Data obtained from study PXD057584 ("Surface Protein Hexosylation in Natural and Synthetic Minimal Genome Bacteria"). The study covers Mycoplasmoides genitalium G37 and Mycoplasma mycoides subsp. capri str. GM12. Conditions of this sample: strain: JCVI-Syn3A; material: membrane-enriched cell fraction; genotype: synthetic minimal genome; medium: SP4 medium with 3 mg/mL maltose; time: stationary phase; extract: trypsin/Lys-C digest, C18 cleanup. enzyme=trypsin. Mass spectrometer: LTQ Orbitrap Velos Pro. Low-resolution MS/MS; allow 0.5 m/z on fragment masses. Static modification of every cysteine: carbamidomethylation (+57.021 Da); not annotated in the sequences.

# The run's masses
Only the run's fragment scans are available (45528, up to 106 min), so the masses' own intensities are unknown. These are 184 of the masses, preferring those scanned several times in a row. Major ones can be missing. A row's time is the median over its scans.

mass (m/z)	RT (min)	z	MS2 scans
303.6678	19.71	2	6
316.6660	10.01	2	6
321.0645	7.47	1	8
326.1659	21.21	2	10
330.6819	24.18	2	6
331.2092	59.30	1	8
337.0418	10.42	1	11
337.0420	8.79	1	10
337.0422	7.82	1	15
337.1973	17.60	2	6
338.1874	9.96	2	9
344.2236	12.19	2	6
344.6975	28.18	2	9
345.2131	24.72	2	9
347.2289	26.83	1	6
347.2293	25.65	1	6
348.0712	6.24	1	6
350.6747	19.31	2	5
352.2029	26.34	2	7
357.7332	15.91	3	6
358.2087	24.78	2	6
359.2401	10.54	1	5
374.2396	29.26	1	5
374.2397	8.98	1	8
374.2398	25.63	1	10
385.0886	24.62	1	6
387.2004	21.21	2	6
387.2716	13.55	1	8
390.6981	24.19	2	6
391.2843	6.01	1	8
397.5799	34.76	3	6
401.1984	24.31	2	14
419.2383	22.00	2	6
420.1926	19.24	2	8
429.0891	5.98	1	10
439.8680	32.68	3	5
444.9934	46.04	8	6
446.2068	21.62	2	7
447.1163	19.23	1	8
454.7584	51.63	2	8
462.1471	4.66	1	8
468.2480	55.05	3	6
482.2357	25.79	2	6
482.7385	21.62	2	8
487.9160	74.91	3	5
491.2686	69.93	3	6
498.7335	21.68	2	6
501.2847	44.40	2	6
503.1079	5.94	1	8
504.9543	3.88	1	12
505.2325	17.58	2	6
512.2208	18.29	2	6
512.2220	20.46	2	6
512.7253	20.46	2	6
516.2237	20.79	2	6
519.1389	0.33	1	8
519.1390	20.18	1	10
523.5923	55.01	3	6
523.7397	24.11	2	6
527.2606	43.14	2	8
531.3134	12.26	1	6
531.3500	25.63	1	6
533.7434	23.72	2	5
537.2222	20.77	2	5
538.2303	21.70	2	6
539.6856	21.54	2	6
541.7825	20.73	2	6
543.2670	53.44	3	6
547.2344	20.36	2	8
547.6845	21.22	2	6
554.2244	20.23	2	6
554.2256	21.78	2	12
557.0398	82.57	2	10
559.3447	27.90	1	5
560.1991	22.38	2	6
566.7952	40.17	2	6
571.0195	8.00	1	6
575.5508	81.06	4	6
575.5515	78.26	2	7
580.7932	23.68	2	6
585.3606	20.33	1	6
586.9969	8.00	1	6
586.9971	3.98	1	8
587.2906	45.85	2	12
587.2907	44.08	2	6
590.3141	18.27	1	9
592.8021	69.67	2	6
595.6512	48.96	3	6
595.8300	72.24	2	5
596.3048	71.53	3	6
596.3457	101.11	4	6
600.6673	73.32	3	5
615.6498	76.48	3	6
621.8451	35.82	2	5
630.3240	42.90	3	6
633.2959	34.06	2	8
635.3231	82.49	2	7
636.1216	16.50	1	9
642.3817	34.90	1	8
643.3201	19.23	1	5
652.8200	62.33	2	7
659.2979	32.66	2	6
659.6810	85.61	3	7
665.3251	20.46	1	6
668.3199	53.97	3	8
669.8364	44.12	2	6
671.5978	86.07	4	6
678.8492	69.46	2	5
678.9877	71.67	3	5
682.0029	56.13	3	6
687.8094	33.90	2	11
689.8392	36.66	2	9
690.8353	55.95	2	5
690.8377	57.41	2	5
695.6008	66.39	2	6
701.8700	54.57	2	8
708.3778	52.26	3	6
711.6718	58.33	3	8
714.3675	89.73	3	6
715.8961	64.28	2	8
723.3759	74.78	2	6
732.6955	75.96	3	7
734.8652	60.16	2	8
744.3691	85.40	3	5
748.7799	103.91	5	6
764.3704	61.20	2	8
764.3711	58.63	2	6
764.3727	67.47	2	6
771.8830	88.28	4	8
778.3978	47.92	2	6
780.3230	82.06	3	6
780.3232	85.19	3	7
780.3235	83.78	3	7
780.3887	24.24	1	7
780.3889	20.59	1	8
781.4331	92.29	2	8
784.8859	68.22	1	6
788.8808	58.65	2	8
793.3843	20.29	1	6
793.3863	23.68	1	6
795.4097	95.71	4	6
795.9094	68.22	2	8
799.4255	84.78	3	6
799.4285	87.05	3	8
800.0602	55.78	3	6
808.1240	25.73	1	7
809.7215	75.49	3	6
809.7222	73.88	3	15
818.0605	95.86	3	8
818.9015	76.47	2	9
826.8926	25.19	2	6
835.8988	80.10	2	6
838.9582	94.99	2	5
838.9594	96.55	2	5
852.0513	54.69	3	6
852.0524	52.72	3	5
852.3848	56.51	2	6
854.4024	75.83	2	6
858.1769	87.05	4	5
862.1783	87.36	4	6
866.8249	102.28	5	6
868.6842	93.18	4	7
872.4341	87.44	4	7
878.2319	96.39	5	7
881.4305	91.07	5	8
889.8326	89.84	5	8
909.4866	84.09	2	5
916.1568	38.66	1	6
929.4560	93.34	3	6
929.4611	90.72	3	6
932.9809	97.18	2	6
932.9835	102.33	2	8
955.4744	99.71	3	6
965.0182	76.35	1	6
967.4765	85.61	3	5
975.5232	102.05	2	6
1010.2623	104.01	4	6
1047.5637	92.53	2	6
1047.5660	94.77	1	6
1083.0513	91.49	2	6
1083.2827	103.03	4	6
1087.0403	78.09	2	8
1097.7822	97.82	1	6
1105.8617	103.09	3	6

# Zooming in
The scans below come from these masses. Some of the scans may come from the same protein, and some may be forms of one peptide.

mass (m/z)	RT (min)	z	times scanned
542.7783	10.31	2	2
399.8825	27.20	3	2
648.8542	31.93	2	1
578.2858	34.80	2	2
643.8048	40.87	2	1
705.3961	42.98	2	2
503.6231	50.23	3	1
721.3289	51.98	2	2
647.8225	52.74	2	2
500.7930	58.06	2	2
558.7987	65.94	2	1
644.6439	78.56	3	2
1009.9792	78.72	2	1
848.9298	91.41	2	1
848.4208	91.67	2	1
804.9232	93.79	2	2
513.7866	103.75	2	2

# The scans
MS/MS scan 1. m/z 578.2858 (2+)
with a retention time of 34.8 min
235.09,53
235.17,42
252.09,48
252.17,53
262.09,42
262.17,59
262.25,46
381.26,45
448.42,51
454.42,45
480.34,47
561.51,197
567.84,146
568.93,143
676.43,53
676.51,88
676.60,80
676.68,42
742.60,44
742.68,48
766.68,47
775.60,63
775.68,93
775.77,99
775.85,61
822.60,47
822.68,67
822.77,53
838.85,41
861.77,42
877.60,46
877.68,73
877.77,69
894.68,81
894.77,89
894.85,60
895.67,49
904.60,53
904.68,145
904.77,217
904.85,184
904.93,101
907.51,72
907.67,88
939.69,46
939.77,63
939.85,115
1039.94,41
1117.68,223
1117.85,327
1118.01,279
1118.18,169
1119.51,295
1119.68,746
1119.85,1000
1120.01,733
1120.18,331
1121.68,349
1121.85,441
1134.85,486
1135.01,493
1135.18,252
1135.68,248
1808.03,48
Best match: NHEVLSVDDK
Confidence in the match: toss-up
Protein: NADH oxidase (TS59_0297, A0AAE2EHJ7, Mycoplasma mycoides), if the peptide is right
Peak labels: 904.77 [y_8], 775.77 [y_7], 894.77 [b_8], 676.51 [y_6], 877.68 [b_8-17], 262.17 [y_2], 480.34 [b_4], 381.26 [b_3], 235.17 [b_2-17]

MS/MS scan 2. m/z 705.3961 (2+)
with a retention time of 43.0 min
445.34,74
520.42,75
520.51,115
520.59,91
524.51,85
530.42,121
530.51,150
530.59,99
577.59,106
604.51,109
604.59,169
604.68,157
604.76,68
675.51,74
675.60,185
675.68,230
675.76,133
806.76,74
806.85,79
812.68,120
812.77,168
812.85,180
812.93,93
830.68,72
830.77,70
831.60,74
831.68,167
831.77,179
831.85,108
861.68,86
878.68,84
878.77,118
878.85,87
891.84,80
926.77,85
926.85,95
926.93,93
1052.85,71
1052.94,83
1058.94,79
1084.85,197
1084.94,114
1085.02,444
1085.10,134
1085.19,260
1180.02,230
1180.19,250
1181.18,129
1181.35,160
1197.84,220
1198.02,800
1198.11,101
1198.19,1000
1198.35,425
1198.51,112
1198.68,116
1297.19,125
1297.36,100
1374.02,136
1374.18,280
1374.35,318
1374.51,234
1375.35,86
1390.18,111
Best match: IVLGTNHAGTTAVR
Confidence in the match: toss-up
Protein: NADH oxidase (TS59_0297, A0AAE2EHJ7, Mycoplasma mycoides), if the peptide is right
Peak labels: 1198.02 [y_12], 1085.02 [y_11], 675.68 [y_7], 1180.02 [y_12-18], 812.85 [y_8], 604.59 [y_6], 530.51 [y_5-17], 1297.19 [y_13], 926.85 [y_9], 806.85 [b_8]

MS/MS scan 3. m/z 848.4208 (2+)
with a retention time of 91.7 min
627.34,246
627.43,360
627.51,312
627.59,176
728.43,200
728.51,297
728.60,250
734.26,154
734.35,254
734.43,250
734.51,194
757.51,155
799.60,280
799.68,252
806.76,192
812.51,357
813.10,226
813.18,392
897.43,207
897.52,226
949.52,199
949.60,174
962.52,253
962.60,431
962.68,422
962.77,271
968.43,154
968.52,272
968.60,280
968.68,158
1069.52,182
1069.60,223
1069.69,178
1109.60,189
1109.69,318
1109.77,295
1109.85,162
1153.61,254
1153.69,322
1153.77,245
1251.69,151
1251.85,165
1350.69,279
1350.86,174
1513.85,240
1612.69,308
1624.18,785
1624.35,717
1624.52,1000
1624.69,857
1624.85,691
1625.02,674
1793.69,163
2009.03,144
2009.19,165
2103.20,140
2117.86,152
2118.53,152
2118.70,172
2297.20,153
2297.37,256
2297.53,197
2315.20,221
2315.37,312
Best match: DPNM[Oxidation]LFYATPEILR
Confidence in the match: toss-up
Protein: NADH oxidase (TS59_0297, A0AAE2EHJ7, Mycoplasma mycoides), if the peptide is right
Peak labels: 962.60 [y_8], 627.43 [y_5], 1109.69 [y_9], 728.51 [y_6], 799.60 [y_7], 968.60 [b_8], 734.35 [b_6], 897.52 [b_7], 1069.60 [b_9]

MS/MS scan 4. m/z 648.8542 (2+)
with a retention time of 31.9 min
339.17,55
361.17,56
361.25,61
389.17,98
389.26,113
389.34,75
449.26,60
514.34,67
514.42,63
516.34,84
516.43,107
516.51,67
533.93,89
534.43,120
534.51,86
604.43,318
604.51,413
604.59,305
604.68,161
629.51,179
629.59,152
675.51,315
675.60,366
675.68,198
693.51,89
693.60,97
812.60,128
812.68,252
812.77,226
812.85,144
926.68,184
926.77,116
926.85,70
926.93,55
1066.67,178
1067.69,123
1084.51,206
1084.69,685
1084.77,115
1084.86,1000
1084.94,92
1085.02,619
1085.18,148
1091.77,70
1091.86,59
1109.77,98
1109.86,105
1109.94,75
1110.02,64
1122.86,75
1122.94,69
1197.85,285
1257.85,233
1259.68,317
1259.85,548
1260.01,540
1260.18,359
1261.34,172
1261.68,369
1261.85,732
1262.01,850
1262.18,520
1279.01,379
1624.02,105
Best match: VLGTNHAGTTAVR
Confidence in the match: very likely
Protein: NADH oxidase (TS59_0297, A0AAE2EHJ7, Mycoplasma mycoides)
Peak labels: 1084.86 [y_11], 604.51 [y_6], 675.60 [y_7], 1197.85 [y_12], 812.68 [y_8], 926.68 [y_9], 1066.67 [y_11-18], 1067.69 [y_11-18 isotope], 693.60 [b_7], 533.93 [y_11-18^2], 1122.86 [b_12], 514.34 [y_10^2]

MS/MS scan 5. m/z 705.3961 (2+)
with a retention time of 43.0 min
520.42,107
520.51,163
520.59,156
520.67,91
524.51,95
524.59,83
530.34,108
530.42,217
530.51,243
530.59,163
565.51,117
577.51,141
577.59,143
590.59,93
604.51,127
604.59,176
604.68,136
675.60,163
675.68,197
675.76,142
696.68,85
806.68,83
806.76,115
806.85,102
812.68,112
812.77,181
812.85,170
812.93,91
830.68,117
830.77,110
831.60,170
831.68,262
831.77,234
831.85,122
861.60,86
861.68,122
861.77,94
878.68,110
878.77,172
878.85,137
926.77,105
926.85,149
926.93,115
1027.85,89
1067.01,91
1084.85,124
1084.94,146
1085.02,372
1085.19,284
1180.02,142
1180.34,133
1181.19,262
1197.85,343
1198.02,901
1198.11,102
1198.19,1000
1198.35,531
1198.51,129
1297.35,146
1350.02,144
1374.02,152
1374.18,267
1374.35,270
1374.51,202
Compared with scan 4, this peptide measures about 113.08 Da heavier. The peaks in common include that scan's y_6, y_7, y_8, y_9, y_11 and y_12. Shifted by that mass: scan 4's b_7 to 806.76 (b_8 here).
Best match: IVLGTNHAGTTAVR
Confidence in the match: likely
Protein: NADH oxidase (TS59_0297, A0AAE2EHJ7, Mycoplasma mycoides), if the peptide is right
Peak labels: 1198.02 [y_12], 1085.02 [y_11], 675.68 [y_7], 812.77 [y_8], 604.59 [y_6], 530.59 [y_5-17], 926.85 [y_9], 806.76 [b_8], 1027.85 [y_10], 696.68 [p-18^2]

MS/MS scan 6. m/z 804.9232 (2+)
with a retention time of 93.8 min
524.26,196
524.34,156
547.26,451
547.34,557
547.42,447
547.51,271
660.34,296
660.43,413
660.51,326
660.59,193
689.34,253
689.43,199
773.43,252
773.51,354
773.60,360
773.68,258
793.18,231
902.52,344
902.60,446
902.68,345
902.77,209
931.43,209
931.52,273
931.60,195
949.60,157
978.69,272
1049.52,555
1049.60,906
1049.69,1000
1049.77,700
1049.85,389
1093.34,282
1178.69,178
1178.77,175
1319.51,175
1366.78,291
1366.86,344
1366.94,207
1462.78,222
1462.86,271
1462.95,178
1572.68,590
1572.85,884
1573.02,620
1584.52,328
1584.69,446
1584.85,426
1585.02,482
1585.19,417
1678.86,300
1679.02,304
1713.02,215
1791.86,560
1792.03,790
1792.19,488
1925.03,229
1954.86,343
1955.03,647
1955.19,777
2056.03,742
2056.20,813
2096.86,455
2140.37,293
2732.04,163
Best match: ELSTEFELIETGIK
Confidence in the match: very likely
Protein: ATP synthase alpha/beta chain, C terminal domain protein (TS59_0680, A0AAE2EIB3, Mycoplasma mycoides)
Peak labels: 1049.69 [y_9], 547.34 [y_5], 902.60 [y_8], 660.43 [y_6], 773.60 [y_7], 1366.86 [y_12], 931.52 [b_8-18], 1462.86 [b_13], 689.34 [b_6-18], 1178.69 [y_10], 949.60 [b_8]

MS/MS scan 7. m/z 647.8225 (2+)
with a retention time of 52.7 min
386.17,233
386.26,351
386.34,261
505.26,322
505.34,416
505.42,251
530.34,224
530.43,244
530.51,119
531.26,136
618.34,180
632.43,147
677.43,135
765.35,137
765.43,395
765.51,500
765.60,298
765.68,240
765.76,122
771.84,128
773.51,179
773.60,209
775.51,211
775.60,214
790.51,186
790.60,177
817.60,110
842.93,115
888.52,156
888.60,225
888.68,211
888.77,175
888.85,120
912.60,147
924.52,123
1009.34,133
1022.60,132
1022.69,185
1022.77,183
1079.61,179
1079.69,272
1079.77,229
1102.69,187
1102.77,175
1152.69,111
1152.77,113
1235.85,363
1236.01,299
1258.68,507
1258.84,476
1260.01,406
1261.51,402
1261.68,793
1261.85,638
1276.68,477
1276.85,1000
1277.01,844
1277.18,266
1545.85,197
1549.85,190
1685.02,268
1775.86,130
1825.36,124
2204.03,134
Best match: NTSNIFIGSGER
Confidence in the match: very likely
Protein: ATP synthase alpha/beta chain, C terminal domain protein (TS59_0680, A0AAE2EIB3, Mycoplasma mycoides)
Peak labels: 765.51 [y_7], 505.34 [y_5], 1079.69 [y_10], 530.43 [b_5], 773.60 [b_7-17], 1102.69 [b_11-18], 790.51 [b_7], 618.34 [y_6], 677.43 [b_6]

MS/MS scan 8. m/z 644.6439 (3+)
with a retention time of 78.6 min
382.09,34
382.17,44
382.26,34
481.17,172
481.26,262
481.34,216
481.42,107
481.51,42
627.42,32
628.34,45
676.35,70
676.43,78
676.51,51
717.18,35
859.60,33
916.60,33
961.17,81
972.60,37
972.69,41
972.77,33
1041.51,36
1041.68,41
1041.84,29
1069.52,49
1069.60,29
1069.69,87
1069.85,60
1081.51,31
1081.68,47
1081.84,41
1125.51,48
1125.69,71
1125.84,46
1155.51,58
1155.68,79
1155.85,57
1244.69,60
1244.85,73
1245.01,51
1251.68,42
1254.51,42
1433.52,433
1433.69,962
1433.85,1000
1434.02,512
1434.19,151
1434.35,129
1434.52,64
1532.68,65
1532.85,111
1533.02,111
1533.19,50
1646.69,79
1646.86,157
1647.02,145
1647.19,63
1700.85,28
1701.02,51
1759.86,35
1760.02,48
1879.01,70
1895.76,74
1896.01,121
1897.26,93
Best match: EGVNVFMNHEVLSVDDK
Confidence in the match: long shot
Protein: NADH oxidase (TS59_0297, A0AAE2EHJ7, Mycoplasma mycoides), if the peptide is right
Peak labels: 1433.85 [y_12], 481.26 [b_5-18], 1646.86 [y_14], 1533.02 [y_13], 1155.68 [y_10], 676.43 [y_6], 628.34 [b_6-18], 382.17 [b_4-18], 1041.68 [y_9]

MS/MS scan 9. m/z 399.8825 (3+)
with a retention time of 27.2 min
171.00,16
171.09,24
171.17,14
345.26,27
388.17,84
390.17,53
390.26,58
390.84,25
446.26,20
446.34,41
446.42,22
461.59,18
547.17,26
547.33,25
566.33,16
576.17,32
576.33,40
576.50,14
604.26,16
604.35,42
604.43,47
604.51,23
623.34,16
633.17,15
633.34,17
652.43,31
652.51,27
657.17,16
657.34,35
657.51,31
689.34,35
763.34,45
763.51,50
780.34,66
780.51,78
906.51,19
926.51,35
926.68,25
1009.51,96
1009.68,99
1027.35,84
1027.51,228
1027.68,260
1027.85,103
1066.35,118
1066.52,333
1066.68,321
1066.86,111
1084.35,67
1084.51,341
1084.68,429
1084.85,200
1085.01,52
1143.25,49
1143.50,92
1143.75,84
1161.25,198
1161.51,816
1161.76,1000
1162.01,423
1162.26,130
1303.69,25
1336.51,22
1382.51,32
Relative to scan 4, this peptide measures about 99.07 Da lighter. Recurring here: that scan's y_6, y_9 and y_11.
Best match: LGTNHAGTTAVR
Confidence in the match: likely
Protein: NADH oxidase (TS59_0297, A0AAE2EHJ7, Mycoplasma mycoides), if the peptide is right
Peak labels: 1084.68 [y_11], 1027.68 [y_10], 1009.68 [y_10-18], 604.43 [y_6], 446.34 [y_4], 576.33 [b_6-18], 926.51 [y_9], 657.51 [y_7-18], 345.26 [y_3], 547.33 [y_5], 171.09 [b_2]

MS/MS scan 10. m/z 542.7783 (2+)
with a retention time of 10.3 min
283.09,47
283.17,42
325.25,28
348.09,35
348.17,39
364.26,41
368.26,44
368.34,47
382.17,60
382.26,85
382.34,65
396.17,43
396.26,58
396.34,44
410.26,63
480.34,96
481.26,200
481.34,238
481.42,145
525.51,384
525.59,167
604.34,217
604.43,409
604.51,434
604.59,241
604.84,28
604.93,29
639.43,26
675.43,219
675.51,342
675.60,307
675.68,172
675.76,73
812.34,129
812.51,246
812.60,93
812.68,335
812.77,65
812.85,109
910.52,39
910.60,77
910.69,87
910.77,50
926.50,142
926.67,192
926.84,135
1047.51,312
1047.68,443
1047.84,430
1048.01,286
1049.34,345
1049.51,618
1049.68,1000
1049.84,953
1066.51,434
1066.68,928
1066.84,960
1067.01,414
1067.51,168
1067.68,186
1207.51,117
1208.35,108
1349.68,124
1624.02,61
Compared with scan 4, this peptide measures about 212.15 Da lighter. The peaks in common include scan 4's y_6, y_7, y_8 and y_9. Moved by the same mass: scan 4's b_7 to 481.34 (b_5 here), b_12 to 910.69 (b_10 here).
Best match: GTNHAGTTAVR
Confidence in the match: likely
Protein: NADH oxidase (TS59_0297, A0AAE2EHJ7, Mycoplasma mycoides), if the peptide is right
Peak labels: 604.51 [y_6], 675.51 [y_7], 812.68 [y_8], 481.34 [b_5], 926.67 [y_9], 910.69 [b_10], 382.26 [a_4], 410.26 [b_4], 639.43 [b_7]

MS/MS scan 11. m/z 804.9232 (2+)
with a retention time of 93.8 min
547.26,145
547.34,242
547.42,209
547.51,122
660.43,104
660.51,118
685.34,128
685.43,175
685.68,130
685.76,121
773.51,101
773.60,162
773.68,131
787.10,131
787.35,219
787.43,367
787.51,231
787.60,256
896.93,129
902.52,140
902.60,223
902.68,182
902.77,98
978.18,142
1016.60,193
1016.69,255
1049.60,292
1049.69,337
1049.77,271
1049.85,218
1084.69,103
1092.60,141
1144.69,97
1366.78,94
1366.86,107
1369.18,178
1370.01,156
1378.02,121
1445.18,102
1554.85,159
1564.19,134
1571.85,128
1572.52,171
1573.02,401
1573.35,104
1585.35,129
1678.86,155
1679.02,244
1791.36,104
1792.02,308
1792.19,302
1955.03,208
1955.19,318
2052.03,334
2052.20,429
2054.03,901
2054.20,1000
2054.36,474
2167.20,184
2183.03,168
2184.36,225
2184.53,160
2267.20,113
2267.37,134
Same precursor as scan 6 and at about the same time. Recurring here: that scan's y_5, y_6, y_7, y_8, y_9 and y_12.
Best match: ELSTEFELIETGIK
Confidence in the match: very likely
Protein: ATP synthase alpha/beta chain, C terminal domain protein (TS59_0680, A0AAE2EIB3, Mycoplasma mycoides)
Peak labels: 1049.69 [y_9], 547.34 [y_5], 902.60 [y_8], 773.60 [y_7], 660.51 [y_6], 1366.86 [y_12]

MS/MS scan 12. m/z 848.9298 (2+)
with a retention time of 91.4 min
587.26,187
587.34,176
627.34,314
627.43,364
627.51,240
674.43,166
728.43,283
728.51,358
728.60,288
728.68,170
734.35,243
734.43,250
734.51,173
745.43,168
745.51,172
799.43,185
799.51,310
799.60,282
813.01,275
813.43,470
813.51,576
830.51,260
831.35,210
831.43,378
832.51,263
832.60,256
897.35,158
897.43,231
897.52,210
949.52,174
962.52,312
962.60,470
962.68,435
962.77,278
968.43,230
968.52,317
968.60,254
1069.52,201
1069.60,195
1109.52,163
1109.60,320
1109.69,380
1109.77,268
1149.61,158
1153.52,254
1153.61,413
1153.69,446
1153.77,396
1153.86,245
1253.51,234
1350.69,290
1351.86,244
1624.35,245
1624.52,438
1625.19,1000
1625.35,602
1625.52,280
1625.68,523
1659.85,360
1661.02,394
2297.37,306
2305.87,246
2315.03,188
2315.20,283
Best match: DPNM[Oxidation]LFYATPEILR as its M+1 isotope
Confidence in the match: toss-up
Protein: NADH oxidase (TS59_0297, A0AAE2EHJ7, Mycoplasma mycoides), if the peptide is right
Peak labels: 962.60 [y_8], 1109.69 [y_9], 627.43 [y_5], 728.51 [y_6], 968.52 [b_8], 799.51 [y_7], 734.43 [b_6], 897.43 [b_7], 1069.52 [b_9], 587.26 [b_5], 1149.61 [b_10-17]

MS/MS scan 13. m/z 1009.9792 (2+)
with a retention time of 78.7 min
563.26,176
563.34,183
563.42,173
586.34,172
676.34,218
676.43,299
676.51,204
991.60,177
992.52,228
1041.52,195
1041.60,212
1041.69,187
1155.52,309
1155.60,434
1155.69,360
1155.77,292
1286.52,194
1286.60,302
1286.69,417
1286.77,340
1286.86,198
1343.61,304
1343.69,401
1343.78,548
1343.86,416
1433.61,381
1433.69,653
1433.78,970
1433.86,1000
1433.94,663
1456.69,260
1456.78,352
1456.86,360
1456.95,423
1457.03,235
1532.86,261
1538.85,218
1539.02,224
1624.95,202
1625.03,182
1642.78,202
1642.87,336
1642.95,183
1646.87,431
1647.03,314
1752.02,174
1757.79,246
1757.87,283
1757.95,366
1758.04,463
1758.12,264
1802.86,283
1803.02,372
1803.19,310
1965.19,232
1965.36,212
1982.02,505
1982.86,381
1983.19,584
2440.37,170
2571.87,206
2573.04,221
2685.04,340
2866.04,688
Best match: SEGVNVFMNHEVLSVDDK
Confidence in the match: near certain
Protein: NADH oxidase (TS59_0297, A0AAE2EHJ7, Mycoplasma mycoides)
Peak labels: 1433.86 [y_12], 1343.78 [b_12], 1758.04 [b_16], 1155.60 [y_10], 1646.87 [y_14], 1456.95 [b_13], 1286.69 [y_11], 1803.02 [y_16], 1642.87 [b_15], 676.43 [y_6], 1532.86 [y_13], 1041.60 [y_9], 1624.95 [b_15-18], 563.34 [y_5], 586.34 [b_6]

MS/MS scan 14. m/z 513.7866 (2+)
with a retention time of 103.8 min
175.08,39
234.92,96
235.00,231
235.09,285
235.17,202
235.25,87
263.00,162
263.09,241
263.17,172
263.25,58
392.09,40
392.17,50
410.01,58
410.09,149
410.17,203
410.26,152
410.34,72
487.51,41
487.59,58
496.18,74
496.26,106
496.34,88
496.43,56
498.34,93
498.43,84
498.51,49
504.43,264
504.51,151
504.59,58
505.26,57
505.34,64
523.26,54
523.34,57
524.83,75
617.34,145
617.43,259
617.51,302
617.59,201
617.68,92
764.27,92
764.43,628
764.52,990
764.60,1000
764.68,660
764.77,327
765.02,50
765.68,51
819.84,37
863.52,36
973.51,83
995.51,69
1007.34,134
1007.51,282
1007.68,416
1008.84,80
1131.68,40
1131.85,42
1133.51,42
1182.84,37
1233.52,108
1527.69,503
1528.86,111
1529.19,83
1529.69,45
Best match: DFFIPIFK
Confidence in the match: toss-up
Protein: ATP synthase alpha/beta chain, C terminal domain protein (TS59_0680, A0AAE2EIB3, Mycoplasma mycoides), if the peptide is right
Peak labels: 764.60 [y_6], 617.51 [y_5], 235.09 [a_2], 504.43 [y_4], 263.09 [b_2], 410.17 [b_3], 523.34 [b_4], 392.17 [b_3-18], 487.51 [y_4-17], 863.52 [b_7-17]

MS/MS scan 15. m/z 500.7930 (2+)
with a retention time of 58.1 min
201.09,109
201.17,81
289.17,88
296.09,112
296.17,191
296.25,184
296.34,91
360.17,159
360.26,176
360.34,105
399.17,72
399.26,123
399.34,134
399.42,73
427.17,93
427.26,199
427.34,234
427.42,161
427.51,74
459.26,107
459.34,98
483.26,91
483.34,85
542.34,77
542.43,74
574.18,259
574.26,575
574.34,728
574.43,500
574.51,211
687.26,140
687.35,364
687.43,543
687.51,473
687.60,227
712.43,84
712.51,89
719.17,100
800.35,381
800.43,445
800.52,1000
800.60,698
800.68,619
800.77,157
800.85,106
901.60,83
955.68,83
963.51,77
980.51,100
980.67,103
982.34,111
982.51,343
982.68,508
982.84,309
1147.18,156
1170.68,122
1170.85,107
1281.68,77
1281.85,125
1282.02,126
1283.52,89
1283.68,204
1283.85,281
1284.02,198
Best match: VTLIDVANR
Confidence in the match: very likely
Protein: NADH oxidase (TS59_0297, A0AAE2EHJ7, Mycoplasma mycoides)
Peak labels: 800.52 [y_7], 574.34 [y_5], 687.43 [y_6], 427.34 [b_4], 296.17 [b_3-18], 360.26 [y_3], 201.09 [b_2], 459.26 [y_4], 712.51 [b_7], 289.17 [y_2], 901.60 [y_8], 542.34 [b_5], 399.42 [a_4]

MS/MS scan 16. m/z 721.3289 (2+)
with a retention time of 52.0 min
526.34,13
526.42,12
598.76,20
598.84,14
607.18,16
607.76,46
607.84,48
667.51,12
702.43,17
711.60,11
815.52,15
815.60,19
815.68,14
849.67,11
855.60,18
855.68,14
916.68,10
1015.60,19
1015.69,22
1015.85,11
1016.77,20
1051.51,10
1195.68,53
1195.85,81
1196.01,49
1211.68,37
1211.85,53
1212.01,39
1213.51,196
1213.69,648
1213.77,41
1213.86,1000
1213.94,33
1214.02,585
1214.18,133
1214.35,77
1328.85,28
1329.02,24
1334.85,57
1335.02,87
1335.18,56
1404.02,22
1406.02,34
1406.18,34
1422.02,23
Best match: LDPTCEVTTYDK
Confidence in the match: very likely
Protein: NADH oxidase (TS59_0297, A0AAE2EHJ7, Mycoplasma mycoides)
Peak labels: 1213.86 [y_10], 1195.85 [y_10-18], 607.76 [y_10^2], 1328.85 [y_11], 1015.69 [y_8], 916.68 [b_8]

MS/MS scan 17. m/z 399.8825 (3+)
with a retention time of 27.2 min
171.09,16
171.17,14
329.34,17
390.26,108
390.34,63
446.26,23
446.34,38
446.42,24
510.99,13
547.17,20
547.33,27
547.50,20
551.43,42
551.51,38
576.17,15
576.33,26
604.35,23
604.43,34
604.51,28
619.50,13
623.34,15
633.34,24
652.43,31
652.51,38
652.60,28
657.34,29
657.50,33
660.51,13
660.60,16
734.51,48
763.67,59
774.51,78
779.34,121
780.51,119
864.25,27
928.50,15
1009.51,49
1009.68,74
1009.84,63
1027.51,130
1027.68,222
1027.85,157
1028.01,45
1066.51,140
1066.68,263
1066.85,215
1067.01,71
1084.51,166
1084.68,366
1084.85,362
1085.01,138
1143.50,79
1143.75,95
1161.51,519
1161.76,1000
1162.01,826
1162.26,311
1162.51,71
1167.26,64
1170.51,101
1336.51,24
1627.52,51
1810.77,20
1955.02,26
Best match: LGTNHAGTTAVR
Confidence in the match: toss-up
Protein: NADH oxidase (TS59_0297, A0AAE2EHJ7, Mycoplasma mycoides), if the peptide is right
Peak labels: 1084.68 [y_11], 1066.68 [y_11-18], 1027.68 [y_10], 1009.68 [y_10-18], 734.51 [b_8-18], 446.34 [y_4], 604.43 [y_6], 657.50 [y_7-18], 547.33 [y_5], 576.33 [b_6-18], 171.17 [b_2]

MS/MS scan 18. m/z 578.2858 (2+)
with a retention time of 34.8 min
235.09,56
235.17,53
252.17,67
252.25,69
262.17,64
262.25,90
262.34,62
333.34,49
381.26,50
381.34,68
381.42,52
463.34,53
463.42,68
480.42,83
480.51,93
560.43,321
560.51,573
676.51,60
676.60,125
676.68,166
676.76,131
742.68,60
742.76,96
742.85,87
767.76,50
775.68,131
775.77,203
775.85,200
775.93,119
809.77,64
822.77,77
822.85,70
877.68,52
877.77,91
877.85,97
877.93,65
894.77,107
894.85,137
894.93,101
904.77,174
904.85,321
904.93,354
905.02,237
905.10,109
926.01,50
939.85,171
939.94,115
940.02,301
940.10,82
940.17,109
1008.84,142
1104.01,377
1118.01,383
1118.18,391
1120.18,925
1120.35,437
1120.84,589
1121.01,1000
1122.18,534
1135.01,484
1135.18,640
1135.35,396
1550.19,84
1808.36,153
Best match: NHEVLSVDDK
Confidence in the match: long shot
Protein: NADH oxidase (TS59_0297, A0AAE2EHJ7, Mycoplasma mycoides), if the peptide is right
Peak labels: 904.93 [y_8], 775.77 [y_7], 676.68 [y_6], 894.85 [b_8], 877.85 [b_8-17], 480.51 [b_4], 463.42 [b_4-17], 262.34 [y_2], 381.42 [b_3]

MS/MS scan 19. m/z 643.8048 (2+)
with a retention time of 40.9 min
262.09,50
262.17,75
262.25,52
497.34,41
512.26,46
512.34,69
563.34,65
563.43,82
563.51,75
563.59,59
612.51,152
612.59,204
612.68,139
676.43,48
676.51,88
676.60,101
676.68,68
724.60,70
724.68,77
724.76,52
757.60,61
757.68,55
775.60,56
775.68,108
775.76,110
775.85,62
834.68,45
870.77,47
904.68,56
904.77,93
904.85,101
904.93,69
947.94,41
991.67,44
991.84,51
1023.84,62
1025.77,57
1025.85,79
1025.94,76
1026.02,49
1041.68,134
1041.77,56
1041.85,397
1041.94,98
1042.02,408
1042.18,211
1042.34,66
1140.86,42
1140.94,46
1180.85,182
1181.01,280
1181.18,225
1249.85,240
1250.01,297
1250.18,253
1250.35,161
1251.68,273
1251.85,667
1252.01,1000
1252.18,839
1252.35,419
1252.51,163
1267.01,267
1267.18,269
Compared with scan 13, this peptide measures about 732.35 Da lighter. The peaks in common include that scan's y_5, y_6 and y_9. Shifted by that mass: that scan's b_13 to 724.68 (b_6 here), b_16 to 1025.85 (b_9 here).
Best match: MNHEVLSVDDK
Confidence in the match: likely
Protein: NADH oxidase (TS59_0297, A0AAE2EHJ7, Mycoplasma mycoides), if the peptide is right
Peak labels: 1042.02 [y_9], 775.76 [y_7], 904.85 [y_8], 676.60 [y_6], 563.43 [y_5], 1025.85 [b_9], 724.68 [b_6], 512.34 [b_4], 1023.84 [y_9-18], 757.60 [y_7-18], 262.25 [y_2], 1140.94 [b_10]

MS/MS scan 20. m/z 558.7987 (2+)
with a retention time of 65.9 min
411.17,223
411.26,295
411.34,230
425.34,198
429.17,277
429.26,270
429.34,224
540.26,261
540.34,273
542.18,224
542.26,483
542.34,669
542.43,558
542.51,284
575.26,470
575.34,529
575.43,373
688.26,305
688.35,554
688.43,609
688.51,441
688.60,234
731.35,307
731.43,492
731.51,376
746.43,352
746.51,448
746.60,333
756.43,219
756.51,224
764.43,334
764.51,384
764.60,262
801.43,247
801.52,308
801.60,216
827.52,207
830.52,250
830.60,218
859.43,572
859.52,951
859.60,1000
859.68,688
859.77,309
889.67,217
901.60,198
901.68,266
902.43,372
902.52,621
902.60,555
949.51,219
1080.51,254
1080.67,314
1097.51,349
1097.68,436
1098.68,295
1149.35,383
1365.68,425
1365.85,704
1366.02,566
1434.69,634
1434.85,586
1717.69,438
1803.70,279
Best match: DVTLIDVAN[Deamidated]R
Confidence in the match: very likely
Protein: NADH oxidase (TS59_0297, A0AAE2EHJ7, Mycoplasma mycoides)
Peak labels: 542.34 [b_5], 902.52 [y_8], 688.43 [y_6], 575.34 [y_5], 801.52 [y_7], 411.26 [b_4-18], 429.17 [b_4], 756.51 [b_7], 827.52 [b_8]

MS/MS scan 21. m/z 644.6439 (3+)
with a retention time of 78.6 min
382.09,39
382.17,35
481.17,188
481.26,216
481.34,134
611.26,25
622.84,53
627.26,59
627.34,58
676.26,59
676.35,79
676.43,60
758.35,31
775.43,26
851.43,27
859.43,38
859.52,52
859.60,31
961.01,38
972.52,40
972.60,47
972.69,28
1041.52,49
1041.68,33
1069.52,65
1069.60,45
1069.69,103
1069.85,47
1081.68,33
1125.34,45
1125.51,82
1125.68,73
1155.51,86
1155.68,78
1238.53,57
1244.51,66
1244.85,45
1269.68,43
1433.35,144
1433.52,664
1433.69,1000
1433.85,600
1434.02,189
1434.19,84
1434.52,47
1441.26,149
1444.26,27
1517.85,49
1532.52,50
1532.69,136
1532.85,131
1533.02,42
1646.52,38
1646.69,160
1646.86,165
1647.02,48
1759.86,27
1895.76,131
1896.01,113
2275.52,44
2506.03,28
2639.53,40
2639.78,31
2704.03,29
Compared with scan 13, this peptide measures about 87.03 Da lighter. The peaks in common include scan 13's y_6, y_9, y_10, y_12, y_13 and y_14.
Best match: EGVNVFMNHEVLSVDDK
Confidence in the match: very likely
Protein: NADH oxidase (TS59_0297, A0AAE2EHJ7, Mycoplasma mycoides)
Peak labels: 1433.69 [y_12], 481.26 [b_5-18], 1646.86 [y_14], 1532.69 [y_13], 1155.51 [y_10], 676.35 [y_6], 1238.53 [b_11-18], 1041.52 [y_9], 1269.68 [y_11-17], 382.09 [b_4-18], 775.43 [y_7]

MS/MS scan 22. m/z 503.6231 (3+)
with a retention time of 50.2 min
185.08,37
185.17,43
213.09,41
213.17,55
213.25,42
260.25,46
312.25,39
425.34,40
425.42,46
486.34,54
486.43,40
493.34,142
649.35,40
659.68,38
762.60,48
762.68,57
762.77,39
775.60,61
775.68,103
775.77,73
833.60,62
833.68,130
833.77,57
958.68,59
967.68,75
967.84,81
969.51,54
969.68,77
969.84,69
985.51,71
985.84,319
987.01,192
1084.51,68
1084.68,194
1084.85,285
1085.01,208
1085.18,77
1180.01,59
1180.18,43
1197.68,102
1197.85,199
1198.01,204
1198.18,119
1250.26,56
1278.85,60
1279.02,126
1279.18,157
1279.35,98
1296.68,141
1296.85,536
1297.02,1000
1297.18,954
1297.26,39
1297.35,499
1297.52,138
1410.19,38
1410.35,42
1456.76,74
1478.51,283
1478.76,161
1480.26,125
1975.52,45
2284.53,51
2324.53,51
Best match: VIVLGTNHAGTTAVR
Confidence in the match: very likely
Protein: NADH oxidase (TS59_0297, A0AAE2EHJ7, Mycoplasma mycoides)
Peak labels: 1297.02 [y_13], 1084.85 [y_11], 1198.01 [y_12], 1279.02 [y_13-18], 425.42 [b_4], 213.25 [b_2], 649.35 [y_13^2], 312.25 [b_3], 1410.19 [y_14]

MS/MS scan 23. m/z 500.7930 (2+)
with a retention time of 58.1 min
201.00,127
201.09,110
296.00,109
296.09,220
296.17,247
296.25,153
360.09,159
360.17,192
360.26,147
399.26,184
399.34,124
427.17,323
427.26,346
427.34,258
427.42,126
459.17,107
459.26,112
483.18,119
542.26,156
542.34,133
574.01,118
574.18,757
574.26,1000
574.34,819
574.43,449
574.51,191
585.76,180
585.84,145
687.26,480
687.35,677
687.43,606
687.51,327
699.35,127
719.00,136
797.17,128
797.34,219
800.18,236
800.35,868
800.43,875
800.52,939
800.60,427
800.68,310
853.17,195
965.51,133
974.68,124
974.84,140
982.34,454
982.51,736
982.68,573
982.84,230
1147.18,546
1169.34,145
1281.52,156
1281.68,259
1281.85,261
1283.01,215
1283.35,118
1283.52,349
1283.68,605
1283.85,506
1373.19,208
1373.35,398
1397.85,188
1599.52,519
The same precursor as scan 15 and at about the same time. Recurring here: that scan's b_2, b_4, b_5, y_3, y_4, y_5, y_6 and y_7.
Best match: VTLIDVANR
Confidence in the match: very likely
Protein: NADH oxidase (TS59_0297, A0AAE2EHJ7, Mycoplasma mycoides)
Peak labels: 574.26 [y_5], 800.52 [y_7], 687.35 [y_6], 427.26 [b_4], 296.17 [b_3-18], 360.17 [y_3], 399.26 [a_4], 542.26 [b_5], 201.00 [b_2], 459.26 [y_4]

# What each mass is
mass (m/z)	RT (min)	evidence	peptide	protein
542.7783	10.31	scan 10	GTNHAGTTAVR (uncertain)	NADH oxidase (A0AAE2EHJ7), if the peptide is right
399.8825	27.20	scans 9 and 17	LGTNHAGTTAVR (uncertain)	NADH oxidase (A0AAE2EHJ7), if the peptide is right
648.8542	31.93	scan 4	VLGTNHAGTTAVR	NADH oxidase (A0AAE2EHJ7)
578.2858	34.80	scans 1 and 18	NHEVLSVDDK (only a guess)	NADH oxidase (A0AAE2EHJ7), if the peptide is right
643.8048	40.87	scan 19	MNHEVLSVDDK (uncertain)	NADH oxidase (A0AAE2EHJ7), if the peptide is right
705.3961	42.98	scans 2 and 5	IVLGTNHAGTTAVR (uncertain)	NADH oxidase (A0AAE2EHJ7), if the peptide is right
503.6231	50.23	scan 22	VIVLGTNHAGTTAVR	NADH oxidase (A0AAE2EHJ7)
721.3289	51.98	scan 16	LDPTCEVTTYDK	NADH oxidase (A0AAE2EHJ7)
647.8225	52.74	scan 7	NTSNIFIGSGER	ATP synthase alpha/beta chain, C terminal domain protein (A0AAE2EIB3)
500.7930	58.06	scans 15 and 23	VTLIDVANR	NADH oxidase (A0AAE2EHJ7)
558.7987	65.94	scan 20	DVTLIDVAN[Deamidated]R	NADH oxidase (A0AAE2EHJ7)
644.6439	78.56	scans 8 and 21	EGVNVFMNHEVLSVDDK	NADH oxidase (A0AAE2EHJ7)
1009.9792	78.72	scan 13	SEGVNVFMNHEVLSVDDK	NADH oxidase (A0AAE2EHJ7)
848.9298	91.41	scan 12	DPNM[Oxidation]LFYATPEILR as its M+1 isotope (only a guess)	NADH oxidase (A0AAE2EHJ7), if the peptide is right
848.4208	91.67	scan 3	DPNM[Oxidation]LFYATPEILR (only a guess)	NADH oxidase (A0AAE2EHJ7), if the peptide is right
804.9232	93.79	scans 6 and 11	ELSTEFELIETGIK	ATP synthase alpha/beta chain, C terminal domain protein (A0AAE2EIB3)
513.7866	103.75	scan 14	DFFIPIFK (uncertain)	ATP synthase alpha/beta chain, C terminal domain protein (A0AAE2EIB3), if the peptide is right

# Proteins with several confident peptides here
- Scans 4, 13, 15, 16, 20, 21, 22 and 23: 7 peptides of NADH oxidase (TS59_0297, A0AAE2EHJ7, Mycoplasma mycoides). These scans cover residues 3-17, 22-33, 68-85 and 174-183 of its 454 residues. Scans 1, 2, 3, 5, 8, 9, 10, 12, 17, 18 and 19 may belong here too.
- Scans 6, 7 and 11: 2 peptides of ATP synthase alpha/beta chain, C terminal domain protein (TS59_0680, A0AAE2EIB3, Mycoplasma mycoides). These scans cover residues 115-128 and 169-180 of its 459 residues. Scan 14 may belong here too.